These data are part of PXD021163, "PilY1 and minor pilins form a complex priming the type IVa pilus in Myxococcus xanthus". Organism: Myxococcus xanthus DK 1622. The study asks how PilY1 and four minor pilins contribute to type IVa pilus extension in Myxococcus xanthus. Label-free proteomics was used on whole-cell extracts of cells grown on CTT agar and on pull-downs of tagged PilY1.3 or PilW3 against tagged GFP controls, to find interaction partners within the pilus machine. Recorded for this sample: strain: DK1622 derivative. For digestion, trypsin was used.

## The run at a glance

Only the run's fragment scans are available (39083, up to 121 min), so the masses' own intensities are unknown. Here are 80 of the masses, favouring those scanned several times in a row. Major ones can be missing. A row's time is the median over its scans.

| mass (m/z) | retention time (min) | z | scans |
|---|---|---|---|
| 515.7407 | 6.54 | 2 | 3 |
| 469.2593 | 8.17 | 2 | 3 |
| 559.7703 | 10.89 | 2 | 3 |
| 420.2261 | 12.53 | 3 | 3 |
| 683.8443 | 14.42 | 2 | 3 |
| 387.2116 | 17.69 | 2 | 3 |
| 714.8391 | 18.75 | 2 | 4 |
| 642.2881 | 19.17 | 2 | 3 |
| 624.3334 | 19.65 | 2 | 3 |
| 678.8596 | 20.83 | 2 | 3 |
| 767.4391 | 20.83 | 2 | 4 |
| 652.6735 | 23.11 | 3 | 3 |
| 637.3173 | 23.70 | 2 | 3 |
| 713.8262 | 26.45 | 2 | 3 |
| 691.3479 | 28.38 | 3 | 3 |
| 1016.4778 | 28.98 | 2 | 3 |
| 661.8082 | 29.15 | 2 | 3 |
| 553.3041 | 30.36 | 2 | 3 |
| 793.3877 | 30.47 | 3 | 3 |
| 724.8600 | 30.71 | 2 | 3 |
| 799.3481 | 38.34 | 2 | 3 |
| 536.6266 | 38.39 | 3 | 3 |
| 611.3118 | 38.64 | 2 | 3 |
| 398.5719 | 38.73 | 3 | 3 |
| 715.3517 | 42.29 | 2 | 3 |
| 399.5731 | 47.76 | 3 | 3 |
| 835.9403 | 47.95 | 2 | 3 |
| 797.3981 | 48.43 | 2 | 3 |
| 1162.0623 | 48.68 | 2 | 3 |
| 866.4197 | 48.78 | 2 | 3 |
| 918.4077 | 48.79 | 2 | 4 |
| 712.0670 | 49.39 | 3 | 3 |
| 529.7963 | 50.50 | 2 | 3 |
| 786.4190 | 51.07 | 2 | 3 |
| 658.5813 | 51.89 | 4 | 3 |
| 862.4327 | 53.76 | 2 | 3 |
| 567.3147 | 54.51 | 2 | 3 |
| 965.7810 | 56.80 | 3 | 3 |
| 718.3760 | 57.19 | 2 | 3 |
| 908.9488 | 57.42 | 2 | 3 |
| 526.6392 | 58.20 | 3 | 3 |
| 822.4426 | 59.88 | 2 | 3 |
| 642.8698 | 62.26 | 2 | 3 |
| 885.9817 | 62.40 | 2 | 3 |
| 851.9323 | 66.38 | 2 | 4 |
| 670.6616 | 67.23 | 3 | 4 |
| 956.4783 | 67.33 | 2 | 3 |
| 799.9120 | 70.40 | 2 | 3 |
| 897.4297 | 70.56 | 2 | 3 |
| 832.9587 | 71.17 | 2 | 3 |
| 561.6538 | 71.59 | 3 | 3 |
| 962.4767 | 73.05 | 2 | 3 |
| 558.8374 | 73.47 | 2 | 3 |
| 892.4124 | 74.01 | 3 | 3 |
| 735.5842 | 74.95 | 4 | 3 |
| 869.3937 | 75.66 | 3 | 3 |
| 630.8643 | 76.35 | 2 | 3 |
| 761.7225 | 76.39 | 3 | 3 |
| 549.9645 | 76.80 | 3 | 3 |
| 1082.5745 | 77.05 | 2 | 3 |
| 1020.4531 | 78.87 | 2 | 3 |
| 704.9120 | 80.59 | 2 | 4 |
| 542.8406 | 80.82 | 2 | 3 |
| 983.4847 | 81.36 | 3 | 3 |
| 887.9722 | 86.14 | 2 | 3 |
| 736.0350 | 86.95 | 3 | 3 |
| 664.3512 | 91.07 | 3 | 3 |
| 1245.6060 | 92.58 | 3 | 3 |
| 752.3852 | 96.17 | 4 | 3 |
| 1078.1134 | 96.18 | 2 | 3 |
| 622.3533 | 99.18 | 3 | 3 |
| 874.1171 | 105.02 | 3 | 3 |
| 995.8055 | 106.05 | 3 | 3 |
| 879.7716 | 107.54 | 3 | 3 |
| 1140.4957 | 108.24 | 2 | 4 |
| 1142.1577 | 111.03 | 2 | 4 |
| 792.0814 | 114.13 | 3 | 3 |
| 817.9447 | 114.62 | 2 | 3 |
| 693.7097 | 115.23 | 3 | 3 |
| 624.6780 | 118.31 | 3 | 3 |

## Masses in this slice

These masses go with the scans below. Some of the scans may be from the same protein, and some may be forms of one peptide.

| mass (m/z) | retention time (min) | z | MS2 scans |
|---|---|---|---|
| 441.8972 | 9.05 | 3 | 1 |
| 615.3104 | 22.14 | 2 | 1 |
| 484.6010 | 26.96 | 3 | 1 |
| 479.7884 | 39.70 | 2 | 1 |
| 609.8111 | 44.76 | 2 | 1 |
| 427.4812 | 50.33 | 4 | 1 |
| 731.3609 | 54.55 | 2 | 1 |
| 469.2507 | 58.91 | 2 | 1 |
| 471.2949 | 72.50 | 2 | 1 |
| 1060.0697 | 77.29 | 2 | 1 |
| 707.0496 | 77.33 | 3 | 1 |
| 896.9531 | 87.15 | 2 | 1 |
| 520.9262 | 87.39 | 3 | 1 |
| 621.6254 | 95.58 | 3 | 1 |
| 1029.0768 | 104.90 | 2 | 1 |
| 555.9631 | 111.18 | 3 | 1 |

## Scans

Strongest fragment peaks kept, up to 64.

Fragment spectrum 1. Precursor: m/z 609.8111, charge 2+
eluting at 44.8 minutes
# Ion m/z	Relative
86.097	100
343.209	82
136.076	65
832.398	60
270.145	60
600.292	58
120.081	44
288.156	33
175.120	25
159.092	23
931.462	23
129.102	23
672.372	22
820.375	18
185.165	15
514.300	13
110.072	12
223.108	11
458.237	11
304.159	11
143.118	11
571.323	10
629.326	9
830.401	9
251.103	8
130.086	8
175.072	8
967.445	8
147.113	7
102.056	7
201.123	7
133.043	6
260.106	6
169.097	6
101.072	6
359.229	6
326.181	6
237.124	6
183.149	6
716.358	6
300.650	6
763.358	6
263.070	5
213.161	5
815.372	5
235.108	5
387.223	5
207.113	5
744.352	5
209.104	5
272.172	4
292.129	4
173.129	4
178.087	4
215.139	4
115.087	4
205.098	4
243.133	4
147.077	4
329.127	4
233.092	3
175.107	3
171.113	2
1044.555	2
Rank 1: SSLVC(cam)TIDPAR (prob. 0.99)
Source protein: arsenite-transporting ATPase (agmR, Q1D068)
Annotation: 86.097 = immonium L/I | 133.043 = immonium C(cam) | 147.077 = a2 | 169.097 = int. PA | 173.129 = int. SL-CO | 175.072 = b2 | 175.120 = y1 | 185.165 = int. LV-CO | 201.123 = int. SL | 213.161 = int. LV | 215.139 = int. TI | 260.106 = int. VC(cam) | 270.145 = b3-H2O | 288.156 = b3 | 326.181 = y3-NH3 | 343.209 = y3 | 359.229 = a4 | 387.223 = b4 | 458.237 = y4 | 571.323 = y5 | 672.372 = y6 | 815.372 = y7-NH3 | 832.398 = y7 | 931.462 = y8 | 1044.555 = y9

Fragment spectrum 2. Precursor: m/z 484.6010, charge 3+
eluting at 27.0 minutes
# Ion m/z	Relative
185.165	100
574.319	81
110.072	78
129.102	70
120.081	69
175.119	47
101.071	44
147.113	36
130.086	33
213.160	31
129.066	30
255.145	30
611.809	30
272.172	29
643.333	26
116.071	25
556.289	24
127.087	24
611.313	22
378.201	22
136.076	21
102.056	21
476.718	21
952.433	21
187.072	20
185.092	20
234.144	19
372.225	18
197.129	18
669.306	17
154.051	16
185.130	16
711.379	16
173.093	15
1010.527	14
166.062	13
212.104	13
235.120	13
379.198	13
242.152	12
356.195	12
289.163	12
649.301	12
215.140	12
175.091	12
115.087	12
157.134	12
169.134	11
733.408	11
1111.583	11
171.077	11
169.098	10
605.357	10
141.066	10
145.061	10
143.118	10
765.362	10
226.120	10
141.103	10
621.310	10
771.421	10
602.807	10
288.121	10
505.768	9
Rank 1: VLQTGELHPVGSSK (prob. 0.99)
Source protein: Sigma-54 dependent DNA-binding response regulator (MXAN_7143, Q1CWG7)
Annotation: 101.071 = immonium Q | 102.056 = immonium E | 110.072 = immonium H | 129.102 = y1-H2O | 130.086 = y1-NH3 | 147.113 = y1 | 185.165 = a2 | 213.160 = b2 | 234.144 = y2 | 288.121 = int. TGE | 356.195 = y7++ | 378.201 = y4 | 505.768 = y10++ | 556.289 = y11++ | 574.319 = y6 | 611.809 = y12-NH3++ | 711.379 = y7 | 1010.527 = y10 | 1111.583 = y11

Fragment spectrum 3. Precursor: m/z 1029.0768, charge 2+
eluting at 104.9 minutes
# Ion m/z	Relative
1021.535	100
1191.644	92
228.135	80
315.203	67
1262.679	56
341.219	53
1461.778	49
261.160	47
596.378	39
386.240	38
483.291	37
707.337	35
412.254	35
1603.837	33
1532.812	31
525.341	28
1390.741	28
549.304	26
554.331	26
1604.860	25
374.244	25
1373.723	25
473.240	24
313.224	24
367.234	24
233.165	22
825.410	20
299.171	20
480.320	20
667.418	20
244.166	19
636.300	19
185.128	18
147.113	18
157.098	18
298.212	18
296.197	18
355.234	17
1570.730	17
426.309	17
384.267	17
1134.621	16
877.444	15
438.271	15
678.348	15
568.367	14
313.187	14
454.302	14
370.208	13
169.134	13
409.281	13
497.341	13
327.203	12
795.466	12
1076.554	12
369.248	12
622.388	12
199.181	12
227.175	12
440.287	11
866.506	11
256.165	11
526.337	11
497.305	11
Rank 1: GVALLAAAQAGLPVFEYAPAK (prob. 0.99)
Source protein: Crossover junction endodeoxyribonuclease RuvC (ruvC, Q1D2J4)
Annotation: 147.113 = y1 | 157.098 = b2 | 185.128 = int. AL | 199.181 = int. LL-CO | 227.175 = int. LL | 228.135 = b3 | 256.165 = int. LAA | 298.212 = int. ALL | 313.224 = a4 | 315.203 = y3 | 327.203 = int. LAAA | 341.219 = b4 | 367.234 = int. GLPV | 369.248 = int. ALLA | 370.208 = int. QAGL | 386.240 = y4 | 426.309 = a5 | 454.302 = b5 | 473.240 = int. PVFE | 525.341 = b6 | 549.304 = y5 | 596.378 = b7 | 636.300 = int. PVFEY | 667.418 = b8 | 678.348 = y6 | 707.337 = int. PVFEYA | 795.466 = b9 | 825.410 = y7 | 866.506 = b10 | 1021.535 = y9 | 1134.621 = y10 | 1191.644 = y11 | 1262.679 = y12 | 1373.723 = y13-NH3 | 1390.741 = y13 | 1461.778 = y14 | 1532.812 = y15 | 1603.837 = y16

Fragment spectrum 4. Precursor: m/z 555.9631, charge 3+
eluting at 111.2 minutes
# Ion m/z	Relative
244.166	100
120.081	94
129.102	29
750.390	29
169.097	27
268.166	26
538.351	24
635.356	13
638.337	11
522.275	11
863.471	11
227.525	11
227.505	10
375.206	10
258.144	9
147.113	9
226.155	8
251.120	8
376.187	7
Rank 1: EKPAVMFLDLFMPK (prob. 0.99)
Source protein: Response regulator (MXAN_6012, Q1CZM6)
Annotation: 120.081 = immonium F | 129.102 = y1-H2O | 147.113 = y1 | 169.097 = b3-H2O++ | 226.155 = y2-H2O | 244.166 = y2 | 258.144 = b2 | 268.166 = int. PAV | 375.206 = y3 | 376.187 = int. FLD | 522.275 = y4 | 635.356 = y5 | 638.337 = b6-H2O | 750.390 = y6 | 863.471 = y7

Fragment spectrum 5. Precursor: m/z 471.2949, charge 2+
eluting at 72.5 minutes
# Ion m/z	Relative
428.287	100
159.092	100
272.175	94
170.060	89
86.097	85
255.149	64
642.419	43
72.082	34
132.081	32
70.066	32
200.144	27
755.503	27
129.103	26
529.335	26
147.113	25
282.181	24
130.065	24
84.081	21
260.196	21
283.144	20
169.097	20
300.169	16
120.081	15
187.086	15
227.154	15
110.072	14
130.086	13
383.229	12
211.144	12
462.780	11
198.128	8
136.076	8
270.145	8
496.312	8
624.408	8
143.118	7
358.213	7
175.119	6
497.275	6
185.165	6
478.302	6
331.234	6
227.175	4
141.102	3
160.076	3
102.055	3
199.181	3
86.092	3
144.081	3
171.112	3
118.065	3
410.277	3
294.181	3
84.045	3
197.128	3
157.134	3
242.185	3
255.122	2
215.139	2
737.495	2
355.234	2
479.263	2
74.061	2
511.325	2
Rank 1: WLLTPALK (prob. 0.99)
Source protein: arsenite-transporting ATPase (agmR, Q1D068)
Annotation: 70.066 = immonium P | 74.061 = immonium T | 84.081 = immonium K-NH3 | 86.097 = immonium L/I | 129.103 = y1-H2O | 130.086 = y1-NH3 | 141.102 = int. PA-CO | 147.113 = y1 | 159.092 = immonium W | 169.097 = int. PA | 197.128 = int. LT-H2O | 199.181 = int. LL-CO | 215.139 = int. LT | 227.175 = int. LL | 242.185 = y2-H2O | 260.196 = y2 | 270.145 = int. TPA | 272.175 = a2 | 282.181 = int. PAL | 300.169 = b2 | 331.234 = y3 | 383.229 = int. LTPA | 410.277 = y4-H2O | 428.287 = y4 | 462.780 = prec-NH3++ | 511.325 = y5-H2O | 529.335 = y5 | 624.408 = y6-H2O | 642.419 = y6 | 737.495 = y7-H2O | 755.503 = y7

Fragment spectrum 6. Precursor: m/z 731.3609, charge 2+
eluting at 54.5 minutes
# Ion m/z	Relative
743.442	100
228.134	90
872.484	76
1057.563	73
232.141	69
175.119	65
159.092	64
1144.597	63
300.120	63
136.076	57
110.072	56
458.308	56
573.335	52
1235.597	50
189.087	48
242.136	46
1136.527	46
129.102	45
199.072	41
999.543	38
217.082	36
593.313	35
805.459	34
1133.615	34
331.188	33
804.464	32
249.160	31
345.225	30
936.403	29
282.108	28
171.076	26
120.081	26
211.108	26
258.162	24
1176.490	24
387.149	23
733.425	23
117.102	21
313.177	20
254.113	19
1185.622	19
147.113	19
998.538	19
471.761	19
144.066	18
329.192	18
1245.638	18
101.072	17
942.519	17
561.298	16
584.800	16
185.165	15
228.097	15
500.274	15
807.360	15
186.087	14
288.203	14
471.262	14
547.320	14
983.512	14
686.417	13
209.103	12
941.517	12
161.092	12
Rank 1: DTTSGQEGIDLLGR (prob. 0.99)
Source protein: Sigma-54 dependent DNA-binding response regulator (MXAN_7143, Q1CWG7)
Annotation: 101.072 = immonium Q | 175.119 = y1 | 189.087 = a2 | 199.072 = b2-H2O | 217.082 = b2 | 232.141 = y2 | 300.120 = b3-H2O | 345.225 = y3 | 387.149 = b4-H2O | 458.308 = y4 | 573.335 = y5 | 686.417 = y6 | 743.442 = y7 | 872.484 = y8 | 983.512 = y9-NH3 | 1057.563 = y10 | 1144.597 = y11 | 1245.638 = y12
Apparently also in the isolation window: YLWGHASVALTSR (2+, m/z 730.89): 547.320 = y5 | 733.425 = y7 | 941.517 = y9 | 998.538 = y10

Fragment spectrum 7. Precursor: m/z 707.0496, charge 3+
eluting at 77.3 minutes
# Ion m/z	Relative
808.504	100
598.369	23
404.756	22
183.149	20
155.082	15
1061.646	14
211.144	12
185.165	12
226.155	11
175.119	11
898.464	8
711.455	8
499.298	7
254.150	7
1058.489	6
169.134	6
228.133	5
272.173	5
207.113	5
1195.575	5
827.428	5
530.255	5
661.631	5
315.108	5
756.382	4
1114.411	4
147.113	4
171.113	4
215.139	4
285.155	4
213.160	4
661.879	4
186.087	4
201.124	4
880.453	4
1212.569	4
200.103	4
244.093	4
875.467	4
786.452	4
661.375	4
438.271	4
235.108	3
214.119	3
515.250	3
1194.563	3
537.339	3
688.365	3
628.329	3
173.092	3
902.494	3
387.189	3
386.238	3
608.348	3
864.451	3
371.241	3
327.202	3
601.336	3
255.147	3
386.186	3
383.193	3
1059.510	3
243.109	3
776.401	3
Rank 1: TGIDQLQAAC(cam)PGVPIVQVPR (prob. 0.99)
Source protein: arsenite-transporting ATPase (agmR, Q1D068)
Annotation: 155.082 = int. PG | 171.113 = int. GI | 175.119 = y1 | 183.149 = int. PI-CO | 185.165 = int. IV-CO | 200.103 = int. QA | 211.144 = int. PI | 213.160 = int. IV | 228.133 = int. VQ | 244.093 = int. DQ | 254.150 = b3-H2O | 255.147 = y2-NH3 | 272.173 = y2 | 327.202 = int. VQV | 371.241 = y3 | 387.189 = b4 | 404.756 = y7++ | 438.271 = int. PIVQ | 499.298 = y4 | 515.250 = b5 | 537.339 = int. PIVQV | 598.369 = y5 | 628.329 = b6 | 711.455 = y6 | 756.382 = b7 | 808.504 = y7 | 827.428 = b8 | 880.453 = b9-H2O | 898.464 = b9 | 1058.489 = b10 | 1061.646 = y10 | 1194.563 = b12-H2O | 1195.575 = b12-H2O iso1 | 1212.569 = b12

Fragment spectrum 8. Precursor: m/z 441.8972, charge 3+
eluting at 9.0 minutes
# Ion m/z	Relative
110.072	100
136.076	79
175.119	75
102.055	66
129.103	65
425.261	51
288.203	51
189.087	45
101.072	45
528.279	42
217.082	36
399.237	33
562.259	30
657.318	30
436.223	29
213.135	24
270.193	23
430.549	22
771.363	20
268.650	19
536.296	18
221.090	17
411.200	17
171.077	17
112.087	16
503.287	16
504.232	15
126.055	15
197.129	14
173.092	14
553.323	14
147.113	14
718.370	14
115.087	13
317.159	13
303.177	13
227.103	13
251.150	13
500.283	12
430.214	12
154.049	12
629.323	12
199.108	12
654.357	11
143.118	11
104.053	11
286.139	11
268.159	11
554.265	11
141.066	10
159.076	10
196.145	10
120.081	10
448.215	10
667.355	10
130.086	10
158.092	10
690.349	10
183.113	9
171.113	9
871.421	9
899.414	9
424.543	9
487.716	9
Rank 1: RLEEENQHLR (prob. 0.99)
Source protein: Sigma-54 dependent DNA-binding response regulator (MXAN_7143, Q1CWG7)
Annotation: 101.072 = immonium Q | 102.055 = immonium E | 110.072 = immonium H | 112.087 = immonium R-NH3 | 158.092 = y1-NH3 | 175.119 = y1 | 213.135 = y3++ | 268.650 = y4-NH3++ | 270.193 = b2 | 288.203 = y2 | 399.237 = b3 | 425.261 = y3 | 436.223 = prec-NH3+++ | 500.283 = a4 | 528.279 = b4 | 536.296 = y4-NH3 | 553.323 = y4 | 629.323 = a5 | 657.318 = b5 | 667.355 = y5 | 771.363 = b6 | 871.421 = a7 | 899.414 = b7

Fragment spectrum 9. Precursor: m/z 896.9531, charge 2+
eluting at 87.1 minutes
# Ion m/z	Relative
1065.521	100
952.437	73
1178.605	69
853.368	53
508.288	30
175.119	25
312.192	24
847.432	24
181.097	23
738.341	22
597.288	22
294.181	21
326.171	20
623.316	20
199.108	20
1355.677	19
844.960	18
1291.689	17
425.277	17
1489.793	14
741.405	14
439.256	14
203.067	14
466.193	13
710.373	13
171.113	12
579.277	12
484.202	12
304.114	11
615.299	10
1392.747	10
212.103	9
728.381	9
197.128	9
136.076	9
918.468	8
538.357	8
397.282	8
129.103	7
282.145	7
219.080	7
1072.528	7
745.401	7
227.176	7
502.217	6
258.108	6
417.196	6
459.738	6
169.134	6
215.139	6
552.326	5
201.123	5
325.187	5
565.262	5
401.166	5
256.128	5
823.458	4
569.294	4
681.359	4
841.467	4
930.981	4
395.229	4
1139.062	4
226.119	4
Rank 1: SDTPTLLLVDDDSFVR (prob. 0.99)
Source protein: Response regulator (MXAN_6012, Q1CZM6)
Annotation: 171.113 = int. TP-CO | 175.119 = y1 | 181.097 = int. TP-H2O | 197.128 = int. TL-H2O | 199.108 = int. TP | 203.067 = b2 | 215.139 = int. TL | 227.176 = int. LL | 294.181 = int. PTL-H2O | 304.114 = b3 | 312.192 = int. PTL | 401.166 = b4 | 425.277 = int. PTLL | 484.202 = b5-H2O | 502.217 = b5 | 508.288 = y4 | 538.357 = int. PTLLL | 597.288 = b6-H2O | 615.299 = b6 | 623.316 = y5 | 710.373 = b7-H2O | 728.381 = b7 | 738.341 = y6 | 745.401 = y13++ | 823.458 = b8-H2O | 841.467 = b8 | 853.368 = y7 | 952.437 = y8 | 1065.521 = y9 | 1178.605 = y10 | 1291.689 = y11 | 1392.747 = y12 | 1489.793 = y13

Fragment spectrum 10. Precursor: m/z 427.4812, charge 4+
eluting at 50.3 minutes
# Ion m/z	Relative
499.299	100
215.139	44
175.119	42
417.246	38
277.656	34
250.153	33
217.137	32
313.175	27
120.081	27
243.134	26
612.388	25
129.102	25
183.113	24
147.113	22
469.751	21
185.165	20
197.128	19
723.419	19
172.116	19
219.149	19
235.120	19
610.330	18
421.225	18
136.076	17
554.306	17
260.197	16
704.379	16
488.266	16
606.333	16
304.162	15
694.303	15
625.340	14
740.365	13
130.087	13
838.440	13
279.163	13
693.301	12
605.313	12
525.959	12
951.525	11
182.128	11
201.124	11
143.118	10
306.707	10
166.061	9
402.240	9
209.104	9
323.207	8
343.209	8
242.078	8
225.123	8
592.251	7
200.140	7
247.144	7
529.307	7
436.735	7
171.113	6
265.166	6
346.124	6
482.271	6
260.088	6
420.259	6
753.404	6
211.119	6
Rank 1: MLARPGLDLDAHLER (prob. 0.99)
Source protein: Shikimate kinase (MXAN_3524, Q1D6K5)
Annotation: 175.119 = y1 | 217.137 = a2 | 277.656 = y4++ | 304.162 = y2 | 313.175 = y5++ | 417.246 = y3 | 488.266 = y13+++ | 525.959 = y14+++ | 554.306 = y4 | 625.340 = y5 | 740.365 = y6

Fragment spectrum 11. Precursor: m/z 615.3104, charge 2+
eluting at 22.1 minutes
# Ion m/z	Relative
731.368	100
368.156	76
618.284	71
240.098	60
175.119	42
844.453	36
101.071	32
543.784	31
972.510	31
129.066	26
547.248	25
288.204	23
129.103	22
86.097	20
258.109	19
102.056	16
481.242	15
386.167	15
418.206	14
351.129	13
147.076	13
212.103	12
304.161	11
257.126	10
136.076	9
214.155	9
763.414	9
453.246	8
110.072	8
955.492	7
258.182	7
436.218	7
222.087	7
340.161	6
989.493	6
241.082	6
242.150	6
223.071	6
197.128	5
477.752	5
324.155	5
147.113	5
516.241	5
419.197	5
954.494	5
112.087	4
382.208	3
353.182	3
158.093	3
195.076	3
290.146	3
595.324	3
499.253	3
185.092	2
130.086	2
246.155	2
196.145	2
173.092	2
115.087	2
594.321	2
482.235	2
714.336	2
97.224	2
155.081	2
Rank 1: EQQILAEQDR (prob. 0.99)
Source protein: arsenite-transporting ATPase (agmR, Q1D068)
Annotation: 86.097 = immonium L/I | 101.071 = immonium Q | 102.056 = a1 | 112.087 = immonium R-NH3 | 158.093 = y1-NH3 | 175.119 = y1 | 214.155 = int. QI-CO | 240.098 = b2-H2O | 241.082 = b2-NH3 | 242.150 = int. QI | 257.126 = int. QQ | 258.109 = b2 | 290.146 = y2 | 368.156 = b3-H2O | 386.167 = b3 | 418.206 = y3 | 477.752 = y8-H2O++ | 481.242 = b4-H2O | 499.253 = b4 | 547.248 = y4 | 594.321 = b5-H2O | 618.284 = y5 | 714.336 = y6-NH3 | 731.368 = y6 | 844.453 = y7 | 954.494 = y8-H2O | 955.492 = y8-NH3 | 972.510 = y8

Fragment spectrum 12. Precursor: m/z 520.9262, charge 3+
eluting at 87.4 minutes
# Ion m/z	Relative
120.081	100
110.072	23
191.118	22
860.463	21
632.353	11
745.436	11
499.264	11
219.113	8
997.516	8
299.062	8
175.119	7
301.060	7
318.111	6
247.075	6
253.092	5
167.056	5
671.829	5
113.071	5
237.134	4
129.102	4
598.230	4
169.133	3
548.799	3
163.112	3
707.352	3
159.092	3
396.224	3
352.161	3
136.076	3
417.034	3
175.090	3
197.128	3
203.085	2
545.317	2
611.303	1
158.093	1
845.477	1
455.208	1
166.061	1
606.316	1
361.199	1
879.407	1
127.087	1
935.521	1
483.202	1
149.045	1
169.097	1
Rank 1: FAMDVHDISALWR (prob. 0.99)
Source protein: arsenite-transporting ATPase (agmR, Q1D068)
Annotation: 110.072 = immonium H | 120.081 = immonium F | 158.093 = y1-NH3 | 159.092 = immonium W | 175.090 = int. AM-CO | 175.119 = y1 | 191.118 = a2 | 203.085 = int. AM | 219.113 = b2 | 237.134 = int. VH | 247.075 = int. MD | 253.092 = int. HD | 318.111 = int. AMD | 352.161 = int. DVH | 361.199 = y2 | 483.202 = int. MDVH | 499.264 = y8++ | 545.317 = y4 | 548.799 = y9++ | 606.316 = y10++ | 632.353 = y5 | 671.829 = y11++ | 707.352 = y12++ | 745.436 = y6 | 860.463 = y7 | 997.516 = y8

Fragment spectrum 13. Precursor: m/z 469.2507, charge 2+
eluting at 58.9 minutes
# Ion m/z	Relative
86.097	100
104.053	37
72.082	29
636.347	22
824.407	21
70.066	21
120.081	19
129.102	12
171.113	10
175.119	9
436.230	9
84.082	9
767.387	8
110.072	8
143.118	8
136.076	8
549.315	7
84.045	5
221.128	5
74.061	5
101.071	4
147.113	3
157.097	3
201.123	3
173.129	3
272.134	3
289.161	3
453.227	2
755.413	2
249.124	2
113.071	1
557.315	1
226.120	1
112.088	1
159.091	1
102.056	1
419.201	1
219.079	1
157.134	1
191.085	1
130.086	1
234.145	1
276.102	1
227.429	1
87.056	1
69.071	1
Rank 1: LGMSLFNR (prob. 0.99)
Source protein: arsenite-transporting ATPase (agmR, Q1D068)
Annotation: 86.097 = immonium L/I | 87.056 = immonium N | 104.053 = immonium M | 112.088 = immonium R-NH3 | 120.081 = immonium F | 143.118 = a2 | 171.113 = b2 | 173.129 = int. SL-CO | 175.119 = y1 | 191.085 = int. MS-CO | 201.123 = int. SL | 219.079 = int. MS | 272.134 = y2-NH3 | 276.102 = int. GMS | 289.161 = y2 | 419.201 = y3-NH3 | 436.230 = y3 | 549.315 = y4 | 636.347 = y5 | 767.387 = y6 | 824.407 = y7

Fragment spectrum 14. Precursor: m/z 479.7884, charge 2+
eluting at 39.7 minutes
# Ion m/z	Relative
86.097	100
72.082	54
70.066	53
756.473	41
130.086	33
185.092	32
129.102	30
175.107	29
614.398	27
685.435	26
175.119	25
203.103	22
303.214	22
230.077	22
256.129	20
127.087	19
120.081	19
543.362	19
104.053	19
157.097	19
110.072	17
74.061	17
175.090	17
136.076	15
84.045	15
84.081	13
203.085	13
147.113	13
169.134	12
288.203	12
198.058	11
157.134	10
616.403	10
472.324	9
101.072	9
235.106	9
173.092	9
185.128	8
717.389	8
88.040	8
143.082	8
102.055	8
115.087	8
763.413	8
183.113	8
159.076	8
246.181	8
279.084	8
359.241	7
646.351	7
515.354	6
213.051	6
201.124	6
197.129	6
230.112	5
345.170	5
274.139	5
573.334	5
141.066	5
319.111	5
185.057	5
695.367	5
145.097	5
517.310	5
Rank 1: TTAAAALALR (prob. 0.99)
Source protein: arsenite-transporting ATPase (agmR, Q1D068)
Annotation: 74.061 = a1 | 86.097 = immonium L/I | 175.107 = a2 | 175.119 = y1 | 185.092 = b2-H2O | 203.103 = b2 | 256.129 = b3-H2O | 274.139 = b3 | 288.203 = y2 | 359.241 = y3 | 472.324 = y4 | 543.362 = y5 | 614.398 = y6 | 685.435 = y7 | 756.473 = y8

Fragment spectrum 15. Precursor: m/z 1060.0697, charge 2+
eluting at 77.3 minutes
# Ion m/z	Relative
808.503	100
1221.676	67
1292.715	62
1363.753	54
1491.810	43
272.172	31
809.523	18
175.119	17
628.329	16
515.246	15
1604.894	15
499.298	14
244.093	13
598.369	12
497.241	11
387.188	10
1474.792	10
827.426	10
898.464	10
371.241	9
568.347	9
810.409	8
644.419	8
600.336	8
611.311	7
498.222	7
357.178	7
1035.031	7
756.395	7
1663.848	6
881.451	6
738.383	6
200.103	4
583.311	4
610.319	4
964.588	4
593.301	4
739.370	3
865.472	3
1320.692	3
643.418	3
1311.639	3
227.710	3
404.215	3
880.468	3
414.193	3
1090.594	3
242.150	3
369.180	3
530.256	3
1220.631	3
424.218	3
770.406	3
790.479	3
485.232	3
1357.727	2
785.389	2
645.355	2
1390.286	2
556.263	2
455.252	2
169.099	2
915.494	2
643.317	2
Same neutral mass as scan 7, in a different charge state and at about the same time. The peaks in common include that scan's b8, b9, y1, y2, y3, y4, y5 and y7.
Rank 1: TGIDQLQAAC(cam)PGVPIVQVPR (prob. 0.99)
Source protein: arsenite-transporting ATPase (agmR, Q1D068)
Annotation: 175.119 = y1 | 200.103 = int. QA | 242.150 = int. QL | 244.093 = int. DQ | 272.172 = y2 | 357.178 = int. IDQ | 369.180 = b4-H2O | 371.241 = y3 | 387.188 = b4 | 497.241 = b5-H2O | 498.222 = b5-NH3 | 499.298 = y4 | 515.246 = b5 | 598.369 = y5 | 600.336 = a6 | 610.319 = b6-H2O | 628.329 = b6 | 738.383 = b7-H2O | 739.370 = b7-NH3 | 756.395 = b7 | 808.503 = y7 | 827.426 = b8 | 898.464 = b9 | 915.494 = y17-H2O++ | 964.588 = y9 | 1221.676 = y11 | 1292.715 = y12 | 1311.639 = b13 | 1363.753 = y13 | 1474.792 = y14-NH3 | 1491.810 = y14 | 1604.894 = y15

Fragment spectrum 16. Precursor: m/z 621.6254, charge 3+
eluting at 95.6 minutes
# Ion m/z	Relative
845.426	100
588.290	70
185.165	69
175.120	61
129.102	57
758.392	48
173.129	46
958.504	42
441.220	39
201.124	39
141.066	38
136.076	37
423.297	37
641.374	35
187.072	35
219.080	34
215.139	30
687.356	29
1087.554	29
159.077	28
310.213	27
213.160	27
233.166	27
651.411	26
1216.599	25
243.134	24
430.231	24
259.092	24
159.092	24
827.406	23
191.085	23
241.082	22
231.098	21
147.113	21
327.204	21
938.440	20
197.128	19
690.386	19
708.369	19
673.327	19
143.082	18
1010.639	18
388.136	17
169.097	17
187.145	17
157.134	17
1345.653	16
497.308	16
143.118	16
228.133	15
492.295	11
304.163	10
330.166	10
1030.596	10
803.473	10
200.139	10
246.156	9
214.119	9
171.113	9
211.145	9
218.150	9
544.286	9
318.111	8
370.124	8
Rank 1: ADMSLEEELSAVFHER (prob. 0.99)
Source protein: Shikimate kinase (MXAN_3524, Q1D6K5)
Annotation: 159.077 = a2 | 175.120 = y1 | 187.072 = b2 | 304.163 = y2 | 318.111 = b3 | 330.166 = int. SLE | 370.124 = int. EEE-H2O | 388.136 = int. EEE | 441.220 = y3 | 544.286 = y9++ | 588.290 = y4 | 673.327 = y11++ | 687.356 = y5 | 758.392 = y6 | 827.406 = y7-H2O | 845.426 = y7 | 958.504 = y8 | 1087.554 = y9 | 1216.599 = y10 | 1345.653 = y11

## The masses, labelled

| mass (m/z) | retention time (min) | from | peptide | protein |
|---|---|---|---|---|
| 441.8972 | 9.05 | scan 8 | RLEEENQHLR | Sigma-54 dependent DNA-binding response regulator (Q1CWG7) |
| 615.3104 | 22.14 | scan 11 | EQQILAEQDR | agmR |
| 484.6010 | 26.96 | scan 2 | VLQTGELHPVGSSK | Sigma-54 dependent DNA-binding response regulator (Q1CWG7) |
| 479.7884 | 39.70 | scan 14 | TTAAAALALR | agmR |
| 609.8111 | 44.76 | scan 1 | SSLVC(cam)TIDPAR | agmR |
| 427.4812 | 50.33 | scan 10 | MLARPGLDLDAHLER | Shikimate kinase (Q1D6K5) |
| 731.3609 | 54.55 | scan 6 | DTTSGQEGIDLLGR | Sigma-54 dependent DNA-binding response regulator (Q1CWG7) |
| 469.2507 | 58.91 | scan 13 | LGMSLFNR | agmR |
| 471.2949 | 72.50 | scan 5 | WLLTPALK | agmR |
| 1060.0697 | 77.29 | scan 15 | TGIDQLQAAC(cam)PGVPIVQVPR | agmR |
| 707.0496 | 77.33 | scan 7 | TGIDQLQAAC(cam)PGVPIVQVPR | agmR |
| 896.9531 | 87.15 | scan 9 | SDTPTLLLVDDDSFVR | Response regulator (Q1CZM6) |
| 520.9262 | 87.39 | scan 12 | FAMDVHDISALWR | agmR |
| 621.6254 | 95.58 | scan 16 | ADMSLEEELSAVFHER | Shikimate kinase (Q1D6K5) |
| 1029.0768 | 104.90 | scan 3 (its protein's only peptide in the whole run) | GVALLAAAQAGLPVFEYAPAK | ruvC (rests on one peptide) |
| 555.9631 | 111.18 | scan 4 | EKPAVMFLDLFMPK | Response regulator (Q1CZM6) |

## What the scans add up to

- Scans 1, 5, 7, 11, 12, 13, 14 and 15: 7 peptides of arsenite-transporting ATPase (agmR, Q1D068). These scans cover residues 27-36, 43-53, 182-189, 193-200 and 317-359 of its 371 residues.
- Scans 2, 6 and 8: 3 peptides of Sigma-54 dependent DNA-binding response regulator (MXAN_7143, Q1CWG7). These scans cover residues 79-92, 154-163 and 287-300 of its 477 residues.
- Scans 4 and 9: 2 peptides of Response regulator (MXAN_6012, Q1CZM6). These scans cover residues 2-17 and 49-62 of its 124 residues.
- Scans 10 and 16: 2 peptides of Shikimate kinase (MXAN_3524, Q1D6K5). These scans cover residues 20-34 and 112-127 of its 153 residues.